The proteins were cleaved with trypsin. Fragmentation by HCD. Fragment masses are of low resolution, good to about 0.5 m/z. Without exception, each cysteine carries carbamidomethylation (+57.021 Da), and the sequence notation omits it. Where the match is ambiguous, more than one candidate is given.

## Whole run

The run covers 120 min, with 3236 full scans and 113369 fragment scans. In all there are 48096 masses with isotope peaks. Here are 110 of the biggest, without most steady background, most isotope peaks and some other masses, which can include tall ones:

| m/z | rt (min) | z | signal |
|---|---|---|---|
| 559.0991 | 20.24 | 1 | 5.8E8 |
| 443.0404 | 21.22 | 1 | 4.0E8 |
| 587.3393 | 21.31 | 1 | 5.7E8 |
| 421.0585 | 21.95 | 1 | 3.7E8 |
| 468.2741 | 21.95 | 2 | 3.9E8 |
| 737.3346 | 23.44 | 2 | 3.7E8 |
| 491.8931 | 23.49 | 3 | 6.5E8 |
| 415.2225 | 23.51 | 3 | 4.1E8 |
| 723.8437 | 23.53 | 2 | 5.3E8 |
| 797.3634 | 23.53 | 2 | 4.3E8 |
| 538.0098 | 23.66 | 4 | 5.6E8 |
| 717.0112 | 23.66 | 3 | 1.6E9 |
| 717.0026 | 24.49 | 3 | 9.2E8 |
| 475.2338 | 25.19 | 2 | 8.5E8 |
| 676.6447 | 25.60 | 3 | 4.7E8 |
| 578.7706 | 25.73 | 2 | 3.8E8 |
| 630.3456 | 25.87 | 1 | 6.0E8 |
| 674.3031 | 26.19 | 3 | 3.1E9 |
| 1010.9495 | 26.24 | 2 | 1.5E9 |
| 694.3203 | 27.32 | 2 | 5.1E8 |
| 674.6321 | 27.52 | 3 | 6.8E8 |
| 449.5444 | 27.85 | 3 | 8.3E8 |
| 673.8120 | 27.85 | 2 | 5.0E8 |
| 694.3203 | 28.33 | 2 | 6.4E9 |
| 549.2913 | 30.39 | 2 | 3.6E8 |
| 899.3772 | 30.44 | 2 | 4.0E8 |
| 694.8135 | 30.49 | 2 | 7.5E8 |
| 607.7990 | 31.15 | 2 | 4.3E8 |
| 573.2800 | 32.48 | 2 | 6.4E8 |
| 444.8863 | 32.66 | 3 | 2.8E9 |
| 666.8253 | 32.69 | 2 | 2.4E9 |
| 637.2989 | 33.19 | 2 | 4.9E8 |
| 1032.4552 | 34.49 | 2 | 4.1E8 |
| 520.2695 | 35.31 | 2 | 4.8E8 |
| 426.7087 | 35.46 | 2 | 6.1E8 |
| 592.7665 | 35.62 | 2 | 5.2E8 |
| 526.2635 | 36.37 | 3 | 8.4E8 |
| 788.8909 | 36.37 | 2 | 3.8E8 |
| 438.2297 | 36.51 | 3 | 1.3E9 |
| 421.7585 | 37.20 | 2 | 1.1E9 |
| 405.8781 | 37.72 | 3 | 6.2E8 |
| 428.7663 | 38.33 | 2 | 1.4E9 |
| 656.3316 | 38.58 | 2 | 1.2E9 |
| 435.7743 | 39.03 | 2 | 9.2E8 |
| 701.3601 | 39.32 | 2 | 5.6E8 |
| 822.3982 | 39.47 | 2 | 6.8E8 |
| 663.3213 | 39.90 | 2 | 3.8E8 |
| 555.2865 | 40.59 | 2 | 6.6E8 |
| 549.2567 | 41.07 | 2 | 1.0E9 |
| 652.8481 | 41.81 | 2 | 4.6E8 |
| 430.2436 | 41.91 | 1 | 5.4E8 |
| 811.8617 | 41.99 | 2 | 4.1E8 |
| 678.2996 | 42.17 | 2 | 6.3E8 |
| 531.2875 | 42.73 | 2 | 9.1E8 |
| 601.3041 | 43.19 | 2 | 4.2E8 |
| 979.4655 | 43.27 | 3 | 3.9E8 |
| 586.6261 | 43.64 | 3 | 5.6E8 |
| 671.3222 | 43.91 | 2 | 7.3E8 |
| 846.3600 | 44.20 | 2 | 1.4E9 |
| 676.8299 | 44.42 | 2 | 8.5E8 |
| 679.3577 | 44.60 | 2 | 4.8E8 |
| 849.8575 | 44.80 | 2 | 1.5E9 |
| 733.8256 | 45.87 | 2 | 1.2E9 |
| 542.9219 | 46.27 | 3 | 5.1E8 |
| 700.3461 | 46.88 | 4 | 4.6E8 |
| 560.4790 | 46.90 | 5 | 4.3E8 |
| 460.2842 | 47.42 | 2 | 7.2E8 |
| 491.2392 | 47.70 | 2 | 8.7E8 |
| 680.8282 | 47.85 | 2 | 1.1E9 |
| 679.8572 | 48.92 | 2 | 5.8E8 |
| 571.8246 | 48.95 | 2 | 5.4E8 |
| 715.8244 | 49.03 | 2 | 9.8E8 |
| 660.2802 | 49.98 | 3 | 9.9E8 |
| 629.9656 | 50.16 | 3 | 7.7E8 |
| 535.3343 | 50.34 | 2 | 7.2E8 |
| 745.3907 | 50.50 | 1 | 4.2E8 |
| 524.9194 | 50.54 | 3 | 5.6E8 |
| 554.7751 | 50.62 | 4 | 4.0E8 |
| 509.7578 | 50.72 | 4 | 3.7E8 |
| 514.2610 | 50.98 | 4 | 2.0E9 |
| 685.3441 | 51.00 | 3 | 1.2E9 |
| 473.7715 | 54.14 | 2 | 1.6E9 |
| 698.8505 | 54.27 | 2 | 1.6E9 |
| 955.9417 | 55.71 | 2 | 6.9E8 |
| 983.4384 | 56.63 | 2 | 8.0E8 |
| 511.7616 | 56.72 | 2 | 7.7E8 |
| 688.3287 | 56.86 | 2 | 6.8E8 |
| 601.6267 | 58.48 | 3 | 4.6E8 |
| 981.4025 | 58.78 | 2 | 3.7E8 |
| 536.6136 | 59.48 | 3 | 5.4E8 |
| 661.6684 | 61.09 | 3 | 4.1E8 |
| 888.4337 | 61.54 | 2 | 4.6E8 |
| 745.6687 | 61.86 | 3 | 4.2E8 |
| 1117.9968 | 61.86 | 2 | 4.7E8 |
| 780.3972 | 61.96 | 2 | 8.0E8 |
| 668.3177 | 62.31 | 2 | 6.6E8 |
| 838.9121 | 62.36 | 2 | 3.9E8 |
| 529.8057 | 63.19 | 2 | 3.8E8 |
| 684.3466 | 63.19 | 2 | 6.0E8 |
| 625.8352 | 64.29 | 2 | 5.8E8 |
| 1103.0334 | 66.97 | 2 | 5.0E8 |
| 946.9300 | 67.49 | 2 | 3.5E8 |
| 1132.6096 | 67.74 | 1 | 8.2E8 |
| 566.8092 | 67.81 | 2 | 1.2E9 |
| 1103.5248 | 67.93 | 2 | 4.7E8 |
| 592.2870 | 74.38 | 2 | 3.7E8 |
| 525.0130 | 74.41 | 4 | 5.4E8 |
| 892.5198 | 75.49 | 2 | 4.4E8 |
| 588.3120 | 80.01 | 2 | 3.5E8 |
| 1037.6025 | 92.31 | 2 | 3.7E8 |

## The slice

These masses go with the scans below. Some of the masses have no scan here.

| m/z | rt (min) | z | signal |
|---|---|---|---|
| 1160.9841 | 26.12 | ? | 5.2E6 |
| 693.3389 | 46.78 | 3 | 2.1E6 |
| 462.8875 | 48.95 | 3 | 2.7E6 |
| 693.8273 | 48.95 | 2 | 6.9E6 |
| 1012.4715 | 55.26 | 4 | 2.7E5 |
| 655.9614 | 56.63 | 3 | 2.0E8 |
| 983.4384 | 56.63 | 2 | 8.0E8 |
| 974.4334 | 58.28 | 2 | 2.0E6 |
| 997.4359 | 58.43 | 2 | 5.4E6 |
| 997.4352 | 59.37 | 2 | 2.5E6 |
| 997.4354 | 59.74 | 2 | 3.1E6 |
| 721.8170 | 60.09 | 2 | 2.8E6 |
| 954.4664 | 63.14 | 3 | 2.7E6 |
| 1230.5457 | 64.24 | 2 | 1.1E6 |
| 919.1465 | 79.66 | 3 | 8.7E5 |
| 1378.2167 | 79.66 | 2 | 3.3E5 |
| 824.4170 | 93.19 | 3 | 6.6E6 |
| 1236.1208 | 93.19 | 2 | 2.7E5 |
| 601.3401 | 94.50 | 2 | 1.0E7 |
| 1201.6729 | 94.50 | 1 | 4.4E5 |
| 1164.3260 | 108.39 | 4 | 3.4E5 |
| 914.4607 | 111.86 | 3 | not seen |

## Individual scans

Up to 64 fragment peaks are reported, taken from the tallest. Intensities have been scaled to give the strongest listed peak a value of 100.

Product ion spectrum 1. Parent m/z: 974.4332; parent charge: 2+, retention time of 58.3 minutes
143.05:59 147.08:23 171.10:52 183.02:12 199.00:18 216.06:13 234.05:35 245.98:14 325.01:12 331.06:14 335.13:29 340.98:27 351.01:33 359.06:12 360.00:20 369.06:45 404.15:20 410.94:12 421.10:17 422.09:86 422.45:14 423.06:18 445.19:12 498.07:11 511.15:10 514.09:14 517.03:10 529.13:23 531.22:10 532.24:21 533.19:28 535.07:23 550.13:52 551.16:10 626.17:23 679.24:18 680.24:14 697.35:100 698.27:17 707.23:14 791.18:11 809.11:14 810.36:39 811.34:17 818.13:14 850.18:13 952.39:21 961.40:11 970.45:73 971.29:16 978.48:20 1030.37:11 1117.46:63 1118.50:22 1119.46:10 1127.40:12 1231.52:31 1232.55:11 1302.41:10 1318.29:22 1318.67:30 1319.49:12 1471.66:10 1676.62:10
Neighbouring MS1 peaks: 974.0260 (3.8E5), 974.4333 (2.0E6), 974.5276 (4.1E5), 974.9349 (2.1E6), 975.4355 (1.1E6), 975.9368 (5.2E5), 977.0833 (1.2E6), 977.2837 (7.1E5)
Assigned peaks:
147.08,y1
234.05,y2
335.13,y3
422.09,y4
550.13,y5
697.35,y6
810.36,y7
970.45,y8
1117.46,y9
1231.52,y10
1318.67,y11
1676.62,y14
171.10,b2
369.06,b4
529.13,b5
216.06,y2-H2O
404.15,y4-H2O
532.24,y5-H2O
533.19,y5-NH3
679.24,y6-H2O
952.39,y8-H2O
351.01,b4-H2O
511.15,b5-H2O
143.05,a2
551.16,y5 iso1
698.27,y6 iso1
811.34,y7 iso1
971.29,y8 iso1
1118.50,y9 iso1
1232.55,y10 iso1
1319.49,y11 iso1
Sequence: AVTD[Dehydrated]CTSNFCLFQSTSK
Est. probability: 0.80
Other possibilities: AVT[Dehydrated]DCTSNFCLFQSTSK (prob. 0.10)

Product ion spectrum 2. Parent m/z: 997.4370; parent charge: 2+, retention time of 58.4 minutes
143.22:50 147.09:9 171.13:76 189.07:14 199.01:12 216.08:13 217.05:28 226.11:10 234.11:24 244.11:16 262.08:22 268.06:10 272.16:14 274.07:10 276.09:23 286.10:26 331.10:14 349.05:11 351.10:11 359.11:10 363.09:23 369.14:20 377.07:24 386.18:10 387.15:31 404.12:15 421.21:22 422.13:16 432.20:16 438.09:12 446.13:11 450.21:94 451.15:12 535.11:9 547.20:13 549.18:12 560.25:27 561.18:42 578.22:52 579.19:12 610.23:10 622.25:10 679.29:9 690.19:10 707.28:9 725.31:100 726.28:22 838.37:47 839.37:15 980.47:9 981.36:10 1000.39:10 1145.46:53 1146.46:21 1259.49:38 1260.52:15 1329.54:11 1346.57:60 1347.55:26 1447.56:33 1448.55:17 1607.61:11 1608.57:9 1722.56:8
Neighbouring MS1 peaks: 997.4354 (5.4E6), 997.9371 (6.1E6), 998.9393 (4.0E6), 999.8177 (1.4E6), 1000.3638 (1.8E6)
Assigned peaks:
147.09,y1
234.11,y2
363.09,y3
450.21,y4
578.22,y5
725.31,y6
838.37,y7
1145.46,y9
1259.49,y10
1346.57,y11
1447.56,y12
1607.61,y13
1722.56,y14
171.13,b2
272.16,b3
387.15,b4
547.20,b5
216.08,y2-H2O
217.05,y2-NH3
432.20,y4-H2O
560.25,y5-H2O
561.18,y5-NH3
980.47,y8-H2O
981.36,y8-NH3
1329.54,y11-NH3
369.14,b4-H2O
143.22,a2
244.11,a3
359.11,a4
707.28,a7 or y6-H2O
451.15,y4 iso1
579.19,y5 iso1
726.28,y6 iso1
839.37,y7 iso1
1146.46,y9 iso1
1260.52,y10 iso1
1347.55,y11 iso1
1448.55,y12 iso1
1608.57,y13 iso1
Sequence: AVTDCTSNFCLFQST[Formyl]SK
Est. probability: 0.45
Other possibilities: AVTDCTSNFCLFQSTS[Formyl]K (prob. 0.40); AVTDCTSNFCLFQS[Formyl]TSK (prob. 0.05)

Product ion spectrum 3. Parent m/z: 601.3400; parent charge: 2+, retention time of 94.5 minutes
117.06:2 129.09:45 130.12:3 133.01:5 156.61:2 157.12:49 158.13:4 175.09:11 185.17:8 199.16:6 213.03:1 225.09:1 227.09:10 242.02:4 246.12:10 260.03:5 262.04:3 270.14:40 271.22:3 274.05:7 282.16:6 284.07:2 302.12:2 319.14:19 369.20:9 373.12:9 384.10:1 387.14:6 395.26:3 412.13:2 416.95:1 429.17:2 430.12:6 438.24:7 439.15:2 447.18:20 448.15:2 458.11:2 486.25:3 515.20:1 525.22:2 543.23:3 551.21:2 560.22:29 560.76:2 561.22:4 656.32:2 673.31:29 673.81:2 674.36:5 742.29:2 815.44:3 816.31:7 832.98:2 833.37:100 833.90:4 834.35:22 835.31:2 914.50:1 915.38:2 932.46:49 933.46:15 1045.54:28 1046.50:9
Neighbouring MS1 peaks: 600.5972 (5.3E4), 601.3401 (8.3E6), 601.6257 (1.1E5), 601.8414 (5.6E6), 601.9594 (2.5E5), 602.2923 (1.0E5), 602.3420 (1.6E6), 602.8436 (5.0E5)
Assigned peaks:
175.09,y1
262.04,y2
319.14,y3
447.18,y4
560.22,y5
673.31,y6
833.37,y7
932.46,y8
1045.54,y9
270.14,b2
369.20,b3
302.12,y3-NH3
429.17,y4-H2O
430.12,y4-NH3
543.23,y5-NH3
815.44,y7-H2O
816.31,y7-NH3
914.50,y8-H2O
915.38,y8-NH3
129.09,a1
242.02,a2
157.12,b1 or y1-H2O
448.15,y4 iso1
933.46,y8 iso1
1046.50,y9 iso1
Sequence: [Carbamyl]-ILVCLLQGSR
Est. probability: 0.85
Other possibilities: none of these (prob. 0.15)

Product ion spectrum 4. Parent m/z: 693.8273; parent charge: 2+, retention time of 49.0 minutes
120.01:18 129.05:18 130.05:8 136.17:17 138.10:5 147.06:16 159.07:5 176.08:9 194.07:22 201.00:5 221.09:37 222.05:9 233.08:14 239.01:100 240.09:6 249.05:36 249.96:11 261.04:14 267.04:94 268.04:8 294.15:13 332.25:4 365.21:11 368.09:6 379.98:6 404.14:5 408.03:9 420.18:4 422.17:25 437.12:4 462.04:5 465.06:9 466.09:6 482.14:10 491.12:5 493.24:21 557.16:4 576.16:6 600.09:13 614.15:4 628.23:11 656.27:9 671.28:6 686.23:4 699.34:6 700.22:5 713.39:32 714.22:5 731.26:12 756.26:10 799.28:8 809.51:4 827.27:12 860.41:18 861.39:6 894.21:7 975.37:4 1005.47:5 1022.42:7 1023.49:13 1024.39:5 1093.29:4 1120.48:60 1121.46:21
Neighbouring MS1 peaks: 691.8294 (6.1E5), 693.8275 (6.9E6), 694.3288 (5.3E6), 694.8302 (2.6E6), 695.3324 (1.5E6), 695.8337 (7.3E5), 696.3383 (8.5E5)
Assigned peaks:
147.06,y1
294.15,y2
365.21,y3
422.17,y4
493.24,y5
713.39,y7
860.41,y8
1023.49,y9
1120.48,y10
267.04,b2
731.26,b6
894.21,b7
1022.42,b9
1093.29,b10
129.05,y1-H2O
404.14,y4-H2O
1005.47,y9-H2O
249.05,b2-H2O
239.01,a2
656.27,y6 or b5-H2O
120.01,imm. F
136.17,imm. Y
714.22,y7 iso1
861.39,y8 iso1
1024.39,y9 iso1
1121.46,y10 iso1
Sequence: HEPYFGYAGAFK
Est. probability: 0.99

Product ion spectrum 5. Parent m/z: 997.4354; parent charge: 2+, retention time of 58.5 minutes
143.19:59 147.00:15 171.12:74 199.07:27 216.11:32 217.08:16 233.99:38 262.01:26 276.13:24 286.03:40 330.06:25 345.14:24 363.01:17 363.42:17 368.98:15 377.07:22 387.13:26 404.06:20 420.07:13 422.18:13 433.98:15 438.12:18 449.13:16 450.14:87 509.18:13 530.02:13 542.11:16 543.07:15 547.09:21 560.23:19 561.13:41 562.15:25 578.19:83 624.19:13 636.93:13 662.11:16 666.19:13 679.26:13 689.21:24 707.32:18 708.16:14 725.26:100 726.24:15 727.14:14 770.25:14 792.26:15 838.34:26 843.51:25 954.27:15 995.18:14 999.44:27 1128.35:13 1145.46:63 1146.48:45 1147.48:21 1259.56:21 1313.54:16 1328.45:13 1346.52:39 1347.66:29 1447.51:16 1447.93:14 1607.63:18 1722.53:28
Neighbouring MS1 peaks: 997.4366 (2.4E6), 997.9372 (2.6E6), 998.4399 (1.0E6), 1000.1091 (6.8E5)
Assigned peaks:
147.00,y1
233.99,y2
363.01,y3
450.14,y4
578.19,y5
725.26,y6
838.34,y7
1145.46,y9
1259.56,y10
1346.52,y11
1447.51,y12
1607.63,y13
1722.53,y14
171.12,b2
387.13,b4
547.09,b5
345.14,y3-H2O
560.23,y5-H2O
561.13,y5-NH3
143.19,a2
707.32,a7 or y6-H2O
1128.35,a10 or y9-NH3
726.24,y6 iso1
1146.48,y9 iso1
1347.66,y11 iso1
Sequence: AVTDCTSNFCLFQST[Formyl]SK
Est. probability: 0.65
Other possibilities: AVTDCTSNFCLFQSTS[Formyl]K (prob. 0.20); AVTDCTSNFCLFQS[Formyl]TSK (prob. 0.05)

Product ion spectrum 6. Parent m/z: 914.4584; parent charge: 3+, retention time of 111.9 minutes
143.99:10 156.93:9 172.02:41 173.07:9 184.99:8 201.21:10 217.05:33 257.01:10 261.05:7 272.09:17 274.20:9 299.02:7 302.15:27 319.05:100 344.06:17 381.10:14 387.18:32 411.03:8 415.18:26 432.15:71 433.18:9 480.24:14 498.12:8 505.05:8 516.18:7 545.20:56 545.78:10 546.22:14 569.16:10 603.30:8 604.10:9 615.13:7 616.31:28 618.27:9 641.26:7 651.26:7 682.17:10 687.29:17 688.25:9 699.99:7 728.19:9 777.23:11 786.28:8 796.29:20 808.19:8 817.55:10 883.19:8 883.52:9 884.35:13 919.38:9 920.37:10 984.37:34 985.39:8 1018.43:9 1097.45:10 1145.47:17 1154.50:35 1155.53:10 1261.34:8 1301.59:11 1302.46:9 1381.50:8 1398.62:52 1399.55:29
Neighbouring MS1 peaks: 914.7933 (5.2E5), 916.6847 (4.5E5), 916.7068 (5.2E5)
Assigned peaks:
381.10,y3
480.24,y4
682.17,y6
796.29,y7
984.37,y9
1097.45,y10
1154.50,y11
1301.59,y12
651.26,y12^2
1398.62,y13
699.99,y13^2
172.02,b1
319.05,b2
432.15,b3
545.20,b4
616.31,b5
687.29,b6
1381.50,y13-NH3
415.18,b3-NH3
143.99,a1
217.05,y2-NH3 or b3^2
919.38,y17-NH3^2 or y17-H2O^2
433.18,b3 iso1
688.25,b6 iso1
985.39,y9 iso1
1302.46,y12 iso1
1399.55,y13 iso1
Sequence: [Carbamyl]-QFLLAAEAIDDIPFGITSNSDVFSK
Est. probability: 0.90

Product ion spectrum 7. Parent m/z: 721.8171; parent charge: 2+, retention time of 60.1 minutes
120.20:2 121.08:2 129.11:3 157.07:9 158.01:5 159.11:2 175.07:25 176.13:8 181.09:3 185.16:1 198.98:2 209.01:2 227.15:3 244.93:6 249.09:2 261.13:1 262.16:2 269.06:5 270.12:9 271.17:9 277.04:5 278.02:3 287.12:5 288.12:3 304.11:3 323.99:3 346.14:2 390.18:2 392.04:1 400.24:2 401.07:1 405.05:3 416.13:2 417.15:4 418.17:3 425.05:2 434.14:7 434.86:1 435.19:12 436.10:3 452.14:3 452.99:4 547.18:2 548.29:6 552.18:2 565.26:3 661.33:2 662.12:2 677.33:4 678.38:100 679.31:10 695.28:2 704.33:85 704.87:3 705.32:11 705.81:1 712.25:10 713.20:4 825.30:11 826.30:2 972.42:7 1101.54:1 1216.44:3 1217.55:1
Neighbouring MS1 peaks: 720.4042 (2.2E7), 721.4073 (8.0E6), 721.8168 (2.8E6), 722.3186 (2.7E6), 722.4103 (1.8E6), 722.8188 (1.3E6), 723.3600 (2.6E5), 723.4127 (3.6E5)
Assigned peaks:
175.07,y1
304.11,y2
405.05,y3
552.18,y4
712.25,y5
825.30,y6
972.42,y7
1216.44,y9
227.15,b2
157.07,y1-H2O
287.12,y2-NH3
695.28,y5-NH3
209.01,b2-H2O
323.99,b3-H2O
452.99,b4-H2O
826.30,y6 iso1
1217.55,y9 iso1
Sequence: EPDEFLCFTER
Est. probability: 0.99

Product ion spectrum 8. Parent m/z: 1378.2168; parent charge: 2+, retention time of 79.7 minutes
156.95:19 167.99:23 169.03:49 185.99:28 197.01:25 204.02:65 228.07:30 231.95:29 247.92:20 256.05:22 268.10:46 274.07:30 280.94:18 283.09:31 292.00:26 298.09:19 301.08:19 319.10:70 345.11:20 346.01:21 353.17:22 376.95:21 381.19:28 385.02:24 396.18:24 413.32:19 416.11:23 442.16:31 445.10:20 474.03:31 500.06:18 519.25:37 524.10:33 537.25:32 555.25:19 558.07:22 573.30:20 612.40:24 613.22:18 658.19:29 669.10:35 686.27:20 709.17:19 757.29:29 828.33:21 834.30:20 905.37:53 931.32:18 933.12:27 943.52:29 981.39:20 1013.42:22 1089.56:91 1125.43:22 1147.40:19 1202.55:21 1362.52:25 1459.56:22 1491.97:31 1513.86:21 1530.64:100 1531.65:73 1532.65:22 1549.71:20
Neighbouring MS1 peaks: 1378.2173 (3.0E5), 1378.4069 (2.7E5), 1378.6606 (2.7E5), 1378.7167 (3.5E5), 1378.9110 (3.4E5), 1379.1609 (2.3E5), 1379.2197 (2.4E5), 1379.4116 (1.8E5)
Assigned peaks:
905.37,y8
1089.56,y10
1202.55,y11
1362.52,y12
1530.64,y14
385.02,b4
555.25,b6
1013.42,b10
537.25,b6-H2O
1531.65,y14 iso1
Sequence: LSSPAVITDEVIPACLPSPNYVVADK
Est. probability: 0.90

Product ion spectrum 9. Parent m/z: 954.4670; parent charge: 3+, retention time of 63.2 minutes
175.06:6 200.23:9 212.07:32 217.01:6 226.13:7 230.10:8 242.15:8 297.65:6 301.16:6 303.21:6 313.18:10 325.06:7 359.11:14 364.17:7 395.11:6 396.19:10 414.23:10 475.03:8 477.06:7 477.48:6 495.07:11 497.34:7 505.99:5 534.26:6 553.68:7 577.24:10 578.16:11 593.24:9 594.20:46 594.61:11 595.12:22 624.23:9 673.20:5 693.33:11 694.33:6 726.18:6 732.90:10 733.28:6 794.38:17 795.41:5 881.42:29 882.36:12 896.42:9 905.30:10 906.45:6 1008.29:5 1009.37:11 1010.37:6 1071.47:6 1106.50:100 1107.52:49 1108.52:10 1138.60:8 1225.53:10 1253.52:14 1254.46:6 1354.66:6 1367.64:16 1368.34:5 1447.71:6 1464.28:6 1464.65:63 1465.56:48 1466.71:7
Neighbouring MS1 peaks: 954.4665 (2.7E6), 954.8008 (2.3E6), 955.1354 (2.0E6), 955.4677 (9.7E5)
Assigned peaks:
175.06,y1
303.21,y3
497.34,y5
594.20,y6
297.65,y6^2
693.33,y7
794.38,y8
881.42,y9
1009.37,y10
1106.50,y11
553.68,y11^2
1253.52,y12
1367.64,y13
1464.65,y14
732.90,y14^2
414.23,b4
905.30,b8
577.24,y6-NH3
1447.71,y14-NH3
325.06,b3-H2O
396.19,b4-H2O
795.41,y8 iso1
882.36,y9 iso1
906.45,b8 iso1
1010.37,y10 iso1
1107.52,y11 iso1
1254.46,y12 iso1
1465.56,y14 iso1
Sequence: LTQAQTFDYSEIPNFPQSTVPGHAGR
Est. probability: 0.99

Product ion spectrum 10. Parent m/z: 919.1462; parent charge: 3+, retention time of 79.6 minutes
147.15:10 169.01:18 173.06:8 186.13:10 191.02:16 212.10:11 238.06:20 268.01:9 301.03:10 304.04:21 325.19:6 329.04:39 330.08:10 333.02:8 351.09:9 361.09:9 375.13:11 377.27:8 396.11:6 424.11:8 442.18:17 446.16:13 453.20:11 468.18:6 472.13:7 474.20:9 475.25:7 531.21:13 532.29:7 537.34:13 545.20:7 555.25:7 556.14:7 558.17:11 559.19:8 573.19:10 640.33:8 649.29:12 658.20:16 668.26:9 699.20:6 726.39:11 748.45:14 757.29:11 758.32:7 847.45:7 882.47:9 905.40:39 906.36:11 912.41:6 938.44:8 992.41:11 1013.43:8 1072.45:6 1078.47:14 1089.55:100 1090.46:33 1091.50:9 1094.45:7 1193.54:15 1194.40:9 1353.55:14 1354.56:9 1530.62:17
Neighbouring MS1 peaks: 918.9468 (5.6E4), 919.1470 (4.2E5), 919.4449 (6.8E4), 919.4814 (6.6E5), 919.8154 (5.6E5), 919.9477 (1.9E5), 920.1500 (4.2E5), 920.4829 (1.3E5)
Same neutral mass as scan 8, at another charge and at about the same time. The peaks in common include that scan's b6, b10, y8, y10 and y14.
Assigned peaks:
147.15,y1
333.02,y3
531.21,y5
905.40,y8
453.20,y8^2
992.41,y9
1089.55,y10
545.20,y10^2
1530.62,y14
555.25,b6
668.26,b7
1013.43,b10
882.47,b17^2
1072.45,y10-NH3
1094.45,b11-H2O
173.06,a2
640.33,a7
757.29,y14-NH3^2 or y14-H2O^2
906.36,y8 iso1
1090.46,y10 iso1
Sequence: LSSPAVITDEVIPACLPSPNYVVADK
Est. probability: 0.90

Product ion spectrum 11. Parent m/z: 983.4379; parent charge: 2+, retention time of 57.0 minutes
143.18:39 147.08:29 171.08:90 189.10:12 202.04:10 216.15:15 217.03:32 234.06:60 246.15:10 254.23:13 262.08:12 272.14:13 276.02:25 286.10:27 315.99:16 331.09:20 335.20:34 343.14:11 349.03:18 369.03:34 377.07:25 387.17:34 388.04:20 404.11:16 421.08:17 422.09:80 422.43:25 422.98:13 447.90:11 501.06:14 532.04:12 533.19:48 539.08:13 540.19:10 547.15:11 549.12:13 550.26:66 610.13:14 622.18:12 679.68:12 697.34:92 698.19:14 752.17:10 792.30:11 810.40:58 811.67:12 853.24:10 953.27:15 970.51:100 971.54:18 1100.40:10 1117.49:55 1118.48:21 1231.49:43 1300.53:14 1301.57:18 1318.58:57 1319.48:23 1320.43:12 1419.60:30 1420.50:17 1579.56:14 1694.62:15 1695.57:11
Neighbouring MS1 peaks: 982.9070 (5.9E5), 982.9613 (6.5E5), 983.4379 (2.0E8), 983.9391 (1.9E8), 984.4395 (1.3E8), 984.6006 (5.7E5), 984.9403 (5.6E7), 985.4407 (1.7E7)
Assigned peaks:
147.08,y1
234.06,y2
335.20,y3
422.09,y4
550.26,y5
697.34,y6
810.40,y7
970.51,y8
1117.49,y9
1231.49,y10
1318.58,y11
1419.60,y12
1579.56,y13
1694.62,y14
171.08,b2
272.14,b3
387.17,b4
547.15,b5
216.15,y2-H2O
404.11,y4-H2O
533.19,y5-NH3
792.30,y7-H2O
1100.40,y9-NH3
1300.53,y11-H2O
1301.57,y11-NH3
254.23,b3-H2O
143.18,a2
698.19,y6 iso1
971.54,y8 iso1
1118.48,y9 iso1
1319.48,y11 iso1
1420.50,y12 iso1
1695.57,y14 iso1
Sequence: AVTDCTSNFCLFQSTSK
Est. probability: 0.99

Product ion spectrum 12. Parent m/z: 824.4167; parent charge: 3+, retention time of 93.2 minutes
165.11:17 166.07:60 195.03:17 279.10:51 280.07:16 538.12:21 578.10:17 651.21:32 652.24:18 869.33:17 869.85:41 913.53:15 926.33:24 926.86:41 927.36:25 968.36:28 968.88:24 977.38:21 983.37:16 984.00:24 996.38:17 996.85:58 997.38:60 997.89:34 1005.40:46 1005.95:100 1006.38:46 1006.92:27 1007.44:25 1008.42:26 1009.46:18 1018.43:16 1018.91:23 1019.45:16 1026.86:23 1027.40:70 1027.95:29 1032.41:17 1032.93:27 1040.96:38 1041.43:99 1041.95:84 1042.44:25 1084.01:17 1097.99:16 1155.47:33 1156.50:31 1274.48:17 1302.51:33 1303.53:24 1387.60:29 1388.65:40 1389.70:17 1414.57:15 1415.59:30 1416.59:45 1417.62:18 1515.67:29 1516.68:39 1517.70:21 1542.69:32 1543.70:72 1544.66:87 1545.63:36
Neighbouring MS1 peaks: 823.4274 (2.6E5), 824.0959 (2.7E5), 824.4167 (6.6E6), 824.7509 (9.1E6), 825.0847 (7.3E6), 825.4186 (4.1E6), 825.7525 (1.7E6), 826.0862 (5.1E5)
Assigned peaks:
166.07,y1
279.10,y2
578.10,b9^2
651.21,b10^2
1414.57,b11
1542.69,b12
869.33,b14^2
926.33,b15^2
1005.40,b17^2
1040.96,b18^2
996.38,b17-NH3^2 or b17-H2O^2
Sequence: FCADRPFLFFIQHGNTGAILF
Est. probability: 0.99

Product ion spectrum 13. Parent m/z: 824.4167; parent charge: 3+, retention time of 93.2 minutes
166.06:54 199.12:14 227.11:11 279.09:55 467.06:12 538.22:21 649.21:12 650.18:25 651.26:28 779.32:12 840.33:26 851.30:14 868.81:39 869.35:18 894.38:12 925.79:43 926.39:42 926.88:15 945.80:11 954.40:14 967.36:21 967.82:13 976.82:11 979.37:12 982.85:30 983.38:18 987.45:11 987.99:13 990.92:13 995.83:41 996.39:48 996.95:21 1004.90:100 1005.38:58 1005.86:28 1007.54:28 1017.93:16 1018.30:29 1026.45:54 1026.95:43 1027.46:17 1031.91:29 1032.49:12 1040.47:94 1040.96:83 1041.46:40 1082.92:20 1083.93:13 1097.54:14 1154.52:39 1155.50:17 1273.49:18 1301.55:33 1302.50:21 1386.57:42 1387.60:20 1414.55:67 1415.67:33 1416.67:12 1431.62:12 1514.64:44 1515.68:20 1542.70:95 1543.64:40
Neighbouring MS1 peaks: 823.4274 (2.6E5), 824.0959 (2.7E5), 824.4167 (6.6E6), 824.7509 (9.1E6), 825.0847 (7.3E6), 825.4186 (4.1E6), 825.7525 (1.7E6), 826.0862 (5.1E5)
Same precursor as scan 12 and at about the same time. Recurring here: scan 12's b11, b12, b18^2, y1 and y2.
Assigned peaks:
166.06,y1
279.09,y2
1082.92,y19^2
650.18,b5
894.38,b7
1007.54,b8
1154.52,b9
1301.55,b10
1414.55,b11
1542.70,b12
840.33,b13^2
868.81,b14^2
925.79,b15^2
976.82,b16^2
1004.90,b17^2
1040.47,b18^2
1097.54,b19^2
967.36,b16-H2O^2
651.26,b10^2 or b16^3
1031.91,b18-NH3^2 or b18-H2O^2
1155.50,b9 iso1
1302.50,b10 iso1
1415.67,b11 iso1
1543.64,b12 iso1
Sequence: FCADRPFLFFIQHGNTGAILF
Est. probability: 0.99

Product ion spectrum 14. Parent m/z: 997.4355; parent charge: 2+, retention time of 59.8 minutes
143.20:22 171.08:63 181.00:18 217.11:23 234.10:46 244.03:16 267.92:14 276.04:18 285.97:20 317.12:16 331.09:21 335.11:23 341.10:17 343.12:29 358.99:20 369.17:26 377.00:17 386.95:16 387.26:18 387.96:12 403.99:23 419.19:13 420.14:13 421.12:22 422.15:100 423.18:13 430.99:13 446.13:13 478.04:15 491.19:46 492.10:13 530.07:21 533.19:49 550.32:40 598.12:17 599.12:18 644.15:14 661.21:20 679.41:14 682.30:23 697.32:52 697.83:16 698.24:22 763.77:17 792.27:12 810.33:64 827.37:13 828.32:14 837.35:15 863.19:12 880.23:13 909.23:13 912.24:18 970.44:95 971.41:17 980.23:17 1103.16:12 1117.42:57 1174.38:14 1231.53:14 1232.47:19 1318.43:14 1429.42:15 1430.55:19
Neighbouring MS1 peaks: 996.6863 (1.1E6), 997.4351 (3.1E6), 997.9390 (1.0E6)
Against scan 11, the neutral mass is about 28.00 Da heavier. The peaks in common include scan 11's y4, y5, y6, y7, y8, y9, y10 and y11.
Assigned peaks:
234.10,y2
335.11,y3
422.15,y4
550.32,y5
697.32,y6
810.33,y7
970.44,y8
1117.42,y9
1231.53,y10
1318.43,y11
171.08,b2
387.26,b4
217.11,y2-NH3
317.12,y3-H2O
533.19,y5-NH3
1430.55,y12-NH3
369.17,b4-H2O
143.20,a2
244.03,a3
423.18,y4 iso1
971.41,y8 iso1
Sequence: AVTDCT[Formyl]SNFCLFQSTSK
Est. probability: 0.70
Other possibilities: AVTDCTS[Formyl]NFCLFQSTSK (prob. 0.20)

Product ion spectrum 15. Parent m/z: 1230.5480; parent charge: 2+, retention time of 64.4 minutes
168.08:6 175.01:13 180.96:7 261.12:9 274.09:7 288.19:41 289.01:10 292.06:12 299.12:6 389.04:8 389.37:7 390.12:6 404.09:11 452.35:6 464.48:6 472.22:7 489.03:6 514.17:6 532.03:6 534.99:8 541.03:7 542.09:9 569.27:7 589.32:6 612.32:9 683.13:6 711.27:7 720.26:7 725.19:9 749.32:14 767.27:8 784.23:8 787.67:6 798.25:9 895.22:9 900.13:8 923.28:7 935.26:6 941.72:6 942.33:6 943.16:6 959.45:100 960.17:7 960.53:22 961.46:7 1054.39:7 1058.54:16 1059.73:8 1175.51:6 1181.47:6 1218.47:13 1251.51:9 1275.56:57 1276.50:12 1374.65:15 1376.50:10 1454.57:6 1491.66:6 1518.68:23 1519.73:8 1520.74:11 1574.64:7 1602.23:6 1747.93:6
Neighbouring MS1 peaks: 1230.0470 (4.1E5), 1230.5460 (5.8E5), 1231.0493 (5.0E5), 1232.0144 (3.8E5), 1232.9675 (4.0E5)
Assigned peaks:
175.01,y1
288.19,y2
589.32,y5
749.32,y6
959.45,y8
1058.54,y9
1218.47,y10
1275.56,y11
1374.65,y12
1518.68,y14
292.06,b2
942.33,y8-NH3
274.09,b2-H2O
923.28,b7-H2O
798.25,a6
1059.73,y9 iso1
1276.50,y11 iso1
1519.73,y14 iso1
Sequence: YQCTCLDGSVGCVPLCSVDIR picked at isotope +1
Est. probability: 0.99

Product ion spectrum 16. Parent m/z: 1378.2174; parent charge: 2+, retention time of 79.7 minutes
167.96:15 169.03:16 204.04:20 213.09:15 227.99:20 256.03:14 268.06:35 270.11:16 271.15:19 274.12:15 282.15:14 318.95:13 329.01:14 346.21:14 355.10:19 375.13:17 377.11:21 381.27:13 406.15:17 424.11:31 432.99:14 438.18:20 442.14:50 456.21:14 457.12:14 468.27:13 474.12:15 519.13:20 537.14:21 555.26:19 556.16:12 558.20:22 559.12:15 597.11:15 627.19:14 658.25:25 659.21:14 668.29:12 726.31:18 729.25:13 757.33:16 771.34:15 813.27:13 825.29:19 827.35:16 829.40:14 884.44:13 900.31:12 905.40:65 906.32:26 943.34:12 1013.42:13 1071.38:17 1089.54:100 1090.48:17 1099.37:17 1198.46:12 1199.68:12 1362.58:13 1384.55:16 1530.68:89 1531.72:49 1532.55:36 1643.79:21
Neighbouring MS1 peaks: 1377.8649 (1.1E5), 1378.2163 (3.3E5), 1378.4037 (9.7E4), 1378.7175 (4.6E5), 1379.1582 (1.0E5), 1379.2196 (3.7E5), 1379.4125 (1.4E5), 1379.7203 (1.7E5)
The same precursor as scan 8 and at about the same time. Shared peaks include that scan's b6, b10, y8, y10, y12 and y14.
Assigned peaks:
905.40,y8
1089.54,y10
1362.58,y12
1530.68,y14
1643.79,y15
456.21,b5
555.26,b6
668.29,b7
884.44,b9
1013.42,b10
270.11,b3-H2O
438.18,b5-H2O
906.32,y8 iso1
1090.48,y10 iso1
1531.72,y14 iso1
Sequence: LSSPAVITDEVIPACLPSPNYVVADK
Est. probability: 0.90

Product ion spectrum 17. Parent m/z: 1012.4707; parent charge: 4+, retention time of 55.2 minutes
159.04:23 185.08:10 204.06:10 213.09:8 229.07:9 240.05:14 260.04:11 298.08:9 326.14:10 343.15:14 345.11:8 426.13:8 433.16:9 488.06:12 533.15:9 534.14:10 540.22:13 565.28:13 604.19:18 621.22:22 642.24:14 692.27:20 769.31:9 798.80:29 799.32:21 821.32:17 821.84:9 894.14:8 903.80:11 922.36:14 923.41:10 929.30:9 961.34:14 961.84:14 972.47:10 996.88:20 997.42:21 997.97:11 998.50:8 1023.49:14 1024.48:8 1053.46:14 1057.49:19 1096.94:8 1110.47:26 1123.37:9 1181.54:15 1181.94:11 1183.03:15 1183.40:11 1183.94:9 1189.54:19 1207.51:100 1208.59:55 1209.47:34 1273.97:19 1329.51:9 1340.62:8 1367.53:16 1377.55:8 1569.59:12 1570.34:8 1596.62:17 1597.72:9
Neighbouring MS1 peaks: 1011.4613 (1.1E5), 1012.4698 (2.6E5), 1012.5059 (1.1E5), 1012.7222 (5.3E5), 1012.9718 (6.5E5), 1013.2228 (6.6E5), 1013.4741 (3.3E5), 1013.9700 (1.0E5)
Assigned peaks:
433.16,y4
534.14,y5
621.22,y6
692.27,y7
821.32,y8
922.36,y9
1023.49,y10
1110.47,y11
1207.51,y12
1367.53,y13
1569.59,y15
159.04,b2
642.24,b6
929.30,b9
1057.49,b10
1596.62,b16
798.80,b16^2
903.80,b18^2
961.34,b19^2
997.42,b20^2
1053.46,b21^2
1096.94,b22^2
1183.03,b24^2
1340.62,b27^2
894.14,b27^3
1189.54,y12-H2O
260.04,a3
604.19,y6-NH3 or y12^2
923.41,y9 iso1
1024.48,y10 iso1
1208.59,y12 iso1
1597.72,b16 iso1
Sequence: ASEKPEASEKPAGAQDPIDALSGDLDSCPSTTEASTNTAK
Est. probability: 0.99

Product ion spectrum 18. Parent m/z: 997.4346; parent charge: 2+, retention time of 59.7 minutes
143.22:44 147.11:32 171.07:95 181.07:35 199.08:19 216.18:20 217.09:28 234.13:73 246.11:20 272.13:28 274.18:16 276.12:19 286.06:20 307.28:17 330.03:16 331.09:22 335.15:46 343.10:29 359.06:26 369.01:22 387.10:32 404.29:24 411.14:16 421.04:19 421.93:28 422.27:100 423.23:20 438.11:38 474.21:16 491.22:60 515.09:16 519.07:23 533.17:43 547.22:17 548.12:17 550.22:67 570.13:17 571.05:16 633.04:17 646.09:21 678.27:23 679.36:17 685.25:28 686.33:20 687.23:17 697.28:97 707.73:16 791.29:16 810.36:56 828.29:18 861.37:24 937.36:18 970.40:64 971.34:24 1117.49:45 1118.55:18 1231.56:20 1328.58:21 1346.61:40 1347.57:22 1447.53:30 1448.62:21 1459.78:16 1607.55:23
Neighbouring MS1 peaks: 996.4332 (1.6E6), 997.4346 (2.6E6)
Relative to scan 11, this peptide measures about 27.99 Da heavier. The peaks in common include that scan's y3, y4, y5, y6, y7, y8, y9 and y10. Moved by the same mass: that scan's y11 to 1346.61, y12 to 1447.53, y13 to 1607.55.
Assigned peaks:
147.11,y1
234.13,y2
335.15,y3
422.27,y4
550.22,y5
697.28,y6
810.36,y7
970.40,y8
1117.49,y9
1231.56,y10
1346.61,y11
1447.53,y12
1607.55,y13
171.07,b2
272.13,b3
387.10,b4
547.22,b5
216.18,y2-H2O
217.09,y2-NH3
533.17,y5-NH3
1328.58,y11-H2O
143.22,a2
359.06,a4
423.23,y4 iso1
971.34,y8 iso1
1118.55,y9 iso1
1347.57,y11 iso1
1448.62,y12 iso1
Sequence: AVTDCTS[Formyl]NFCLFQSTSK
Est. probability: 0.85
Other possibilities: none of these (prob. 0.15)

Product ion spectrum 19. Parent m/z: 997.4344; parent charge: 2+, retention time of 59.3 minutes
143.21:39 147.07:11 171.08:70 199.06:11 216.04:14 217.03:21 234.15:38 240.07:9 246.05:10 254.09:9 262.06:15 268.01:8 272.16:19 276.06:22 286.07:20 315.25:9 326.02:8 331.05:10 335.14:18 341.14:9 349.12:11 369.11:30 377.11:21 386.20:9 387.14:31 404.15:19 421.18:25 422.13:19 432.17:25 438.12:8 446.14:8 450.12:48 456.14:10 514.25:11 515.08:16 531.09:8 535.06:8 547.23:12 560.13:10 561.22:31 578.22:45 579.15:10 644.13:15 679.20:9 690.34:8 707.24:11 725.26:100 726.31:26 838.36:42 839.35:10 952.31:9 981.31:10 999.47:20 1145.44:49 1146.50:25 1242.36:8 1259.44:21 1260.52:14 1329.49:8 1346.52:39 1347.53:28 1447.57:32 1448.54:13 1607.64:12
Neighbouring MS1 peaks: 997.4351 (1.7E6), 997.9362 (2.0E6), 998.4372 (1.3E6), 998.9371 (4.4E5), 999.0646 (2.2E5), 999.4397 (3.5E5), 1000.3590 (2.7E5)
Same precursor as scan 18 and at about the same time. A modification may sit on another residue here, which would move the fragments between the two sites. Recurring here: that scan's b4, b5, y1, y2, y3, y11, y12 and y13.
Assigned peaks:
147.07,y1
234.15,y2
335.14,y3
450.12,y4
578.22,y5
725.26,y6
838.36,y7
1145.44,y9
1259.44,y10
1346.52,y11
1447.57,y12
1607.64,y13
171.08,b2
272.16,b3
387.14,b4
547.23,b5
216.04,y2-H2O
217.03,y2-NH3
432.17,y4-H2O
560.13,y5-H2O
561.22,y5-NH3
981.31,y8-NH3
1242.36,y10-NH3
1329.49,y11-NH3
254.09,b3-H2O
369.11,b4-H2O
143.21,a2
707.24,a7 or y6-H2O
579.15,y5 iso1
726.31,y6 iso1
839.35,y7 iso1
1146.50,y9 iso1
1260.52,y10 iso1
1347.53,y11 iso1
1448.54,y12 iso1
Sequence: AVTDCTSNFCLFQS[Formyl]TSK
Est. probability: 0.85
Other possibilities: none of these (prob. 0.15)

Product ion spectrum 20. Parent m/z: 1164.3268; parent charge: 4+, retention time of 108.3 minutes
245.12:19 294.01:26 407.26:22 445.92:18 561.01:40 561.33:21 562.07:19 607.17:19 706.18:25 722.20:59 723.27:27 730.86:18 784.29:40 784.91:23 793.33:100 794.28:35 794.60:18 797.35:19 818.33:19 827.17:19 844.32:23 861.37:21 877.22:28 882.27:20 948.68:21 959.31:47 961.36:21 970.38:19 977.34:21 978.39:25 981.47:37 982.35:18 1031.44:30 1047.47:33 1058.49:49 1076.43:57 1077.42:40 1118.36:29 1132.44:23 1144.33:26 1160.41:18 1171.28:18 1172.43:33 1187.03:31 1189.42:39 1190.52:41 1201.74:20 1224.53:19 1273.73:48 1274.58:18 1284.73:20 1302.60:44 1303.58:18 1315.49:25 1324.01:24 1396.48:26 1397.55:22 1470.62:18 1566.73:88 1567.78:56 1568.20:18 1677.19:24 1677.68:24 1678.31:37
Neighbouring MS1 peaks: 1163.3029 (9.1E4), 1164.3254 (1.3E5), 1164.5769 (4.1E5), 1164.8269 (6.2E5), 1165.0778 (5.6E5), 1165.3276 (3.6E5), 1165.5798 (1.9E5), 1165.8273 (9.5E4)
Assigned peaks:
294.01,y2
407.26,y3
1566.73,y13
1031.44,y18^2
1187.03,y20^2
1315.49,y22^2
877.22,y22^3
1396.48,y23^2
1677.19,y28^2
1118.36,y28^3
793.33,b7
977.34,b9
1076.43,b10
1189.42,b11
1302.60,b12
1058.49,b10-H2O
959.31,b9-H2O or y16^2
794.28,b7 iso1
1077.42,b10 iso1
1303.58,b12 iso1
1567.78,y13 iso1
Sequence: APFTNFDPSVLLPSCTDYWAYFGSLTHPPLHESVTWIIFK
Est. probability: 0.90

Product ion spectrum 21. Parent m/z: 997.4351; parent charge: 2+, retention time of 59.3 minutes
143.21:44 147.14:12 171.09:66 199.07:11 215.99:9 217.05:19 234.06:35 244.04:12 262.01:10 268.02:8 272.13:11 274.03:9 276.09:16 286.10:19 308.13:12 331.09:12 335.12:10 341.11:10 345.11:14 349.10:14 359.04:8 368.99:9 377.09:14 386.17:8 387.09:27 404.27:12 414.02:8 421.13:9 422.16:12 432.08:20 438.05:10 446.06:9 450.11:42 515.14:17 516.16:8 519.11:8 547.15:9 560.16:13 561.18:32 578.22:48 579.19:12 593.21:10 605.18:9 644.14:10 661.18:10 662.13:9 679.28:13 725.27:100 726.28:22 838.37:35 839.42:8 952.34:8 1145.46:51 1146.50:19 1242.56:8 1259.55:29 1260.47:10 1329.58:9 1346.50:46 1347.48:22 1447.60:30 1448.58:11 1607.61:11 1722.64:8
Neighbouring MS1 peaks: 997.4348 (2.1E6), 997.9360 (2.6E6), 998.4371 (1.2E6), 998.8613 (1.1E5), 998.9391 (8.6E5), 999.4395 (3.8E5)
Same precursor as scan 18 and at about the same time. A modification may sit on another residue here, which would move the fragments between the two sites. Recurring here: scan 18's b4, b5, y1, y2, y3, y11, y12 and y13.
Assigned peaks:
147.14,y1
234.06,y2
335.12,y3
450.11,y4
578.22,y5
725.27,y6
838.37,y7
1145.46,y9
1259.55,y10
1346.50,y11
1447.60,y12
1607.61,y13
1722.64,y14
171.09,b2
272.13,b3
387.09,b4
547.15,b5
215.99,y2-H2O
217.05,y2-NH3
432.08,y4-H2O
560.16,y5-H2O
561.18,y5-NH3
1242.56,y10-NH3
1329.58,y11-NH3
368.99,b4-H2O
143.21,a2
244.04,a3
359.04,a4
519.11,a5
579.19,y5 iso1
726.28,y6 iso1
839.42,y7 iso1
1146.50,y9 iso1
1260.47,y10 iso1
1347.48,y11 iso1
1448.58,y12 iso1
Sequence: AVTDCTSNFCLFQS[Formyl]TSK
Est. probability: 0.55
Other possibilities: AVTDCTSNFCLFQST[Formyl]SK (prob. 0.20); AVTDCTSNFCLFQSTS[Formyl]K (prob. 0.15)

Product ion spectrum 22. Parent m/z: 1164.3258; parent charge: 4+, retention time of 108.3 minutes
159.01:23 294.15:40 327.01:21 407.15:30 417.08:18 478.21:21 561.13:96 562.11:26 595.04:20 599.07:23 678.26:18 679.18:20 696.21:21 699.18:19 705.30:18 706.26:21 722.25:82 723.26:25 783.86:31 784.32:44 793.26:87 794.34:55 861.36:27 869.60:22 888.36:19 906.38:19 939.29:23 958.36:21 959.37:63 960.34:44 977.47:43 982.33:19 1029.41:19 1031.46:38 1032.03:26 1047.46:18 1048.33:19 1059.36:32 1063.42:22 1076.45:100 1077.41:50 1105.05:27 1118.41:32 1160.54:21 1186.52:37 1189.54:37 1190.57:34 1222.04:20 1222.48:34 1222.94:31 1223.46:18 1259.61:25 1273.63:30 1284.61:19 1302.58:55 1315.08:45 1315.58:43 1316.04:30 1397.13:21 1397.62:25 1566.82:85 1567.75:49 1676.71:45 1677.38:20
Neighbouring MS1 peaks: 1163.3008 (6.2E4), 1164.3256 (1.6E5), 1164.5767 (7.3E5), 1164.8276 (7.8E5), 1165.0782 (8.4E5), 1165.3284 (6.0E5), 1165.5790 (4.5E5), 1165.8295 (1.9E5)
Same precursor as scan 20 and at about the same time. Recurring here: scan 20's b12, y2, y3, y13, y18^2, y22^2, y28^2 and y28^3.
Assigned peaks:
294.15,y2
407.15,y3
706.26,y5
906.38,y7
1259.61,y10
1566.82,y13
783.86,y13^2
1031.46,y18^2
1105.05,y19^2
1186.52,y20^2
1222.48,y21^2
1315.08,y22^2
1397.13,y23^2
1676.71,y28^2
1118.41,y28^3
417.08,b4
678.26,b6
793.26,b7
977.47,b9
1076.45,b10
1189.54,b11
1302.58,b12
1284.61,b12-H2O
959.37,b9-H2O or y16^2
159.01,imm. W
794.34,b7 iso1
1077.41,b10 iso1
1190.57,b11 iso1
1567.75,y13 iso1
Sequence: APFTNFDPSVLLPSCTDYWAYFGSLTHPPLHESVTWIIFK
Est. probability: 0.99

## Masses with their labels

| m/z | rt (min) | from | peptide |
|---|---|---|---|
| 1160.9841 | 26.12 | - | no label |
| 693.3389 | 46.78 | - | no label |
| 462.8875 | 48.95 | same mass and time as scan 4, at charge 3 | HEPYFGYAGAFK |
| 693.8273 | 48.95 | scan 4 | HEPYFGYAGAFK |
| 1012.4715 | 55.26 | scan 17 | ASEKPEASEKPAGAQDPIDALSGDLDSCPSTTEASTNTAK |
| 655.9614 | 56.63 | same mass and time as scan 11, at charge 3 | AVTDCTSNFCLFQSTSK |
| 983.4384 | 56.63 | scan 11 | AVTDCTSNFCLFQSTSK |
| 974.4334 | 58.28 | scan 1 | AVTD[Dehydrated]CTSNFCLFQSTSK (site uncertain) |
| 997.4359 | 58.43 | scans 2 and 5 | AVTDCTSNFCLFQST[Formyl]SK (site uncertain) |
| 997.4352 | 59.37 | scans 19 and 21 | AVTDCTSNFCLFQS[Formyl]TSK |
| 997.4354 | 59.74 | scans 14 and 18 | AVTDCTS[Formyl]NFCLFQSTSK |
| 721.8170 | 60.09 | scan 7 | EPDEFLCFTER |
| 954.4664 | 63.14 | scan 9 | LTQAQTFDYSEIPNFPQSTVPGHAGR |
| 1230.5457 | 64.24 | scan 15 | YQCTCLDGSVGCVPLCSVDIR picked at isotope +1 |
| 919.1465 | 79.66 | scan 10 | LSSPAVITDEVIPACLPSPNYVVADK |
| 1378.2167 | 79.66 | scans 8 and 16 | LSSPAVITDEVIPACLPSPNYVVADK |
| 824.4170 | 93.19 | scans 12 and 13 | FCADRPFLFFIQHGNTGAILF |
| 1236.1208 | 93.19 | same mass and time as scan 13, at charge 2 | FCADRPFLFFIQHGNTGAILF |
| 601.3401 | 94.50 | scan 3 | [Carbamyl]-ILVCLLQGSR |
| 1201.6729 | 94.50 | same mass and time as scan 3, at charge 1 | [Carbamyl]-ILVCLLQGSR |
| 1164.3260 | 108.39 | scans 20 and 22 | APFTNFDPSVLLPSCTDYWAYFGSLTHPPLHESVTWIIFK |
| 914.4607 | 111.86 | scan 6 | [Carbamyl]-QFLLAAEAIDDIPFGITSNSDVFSK |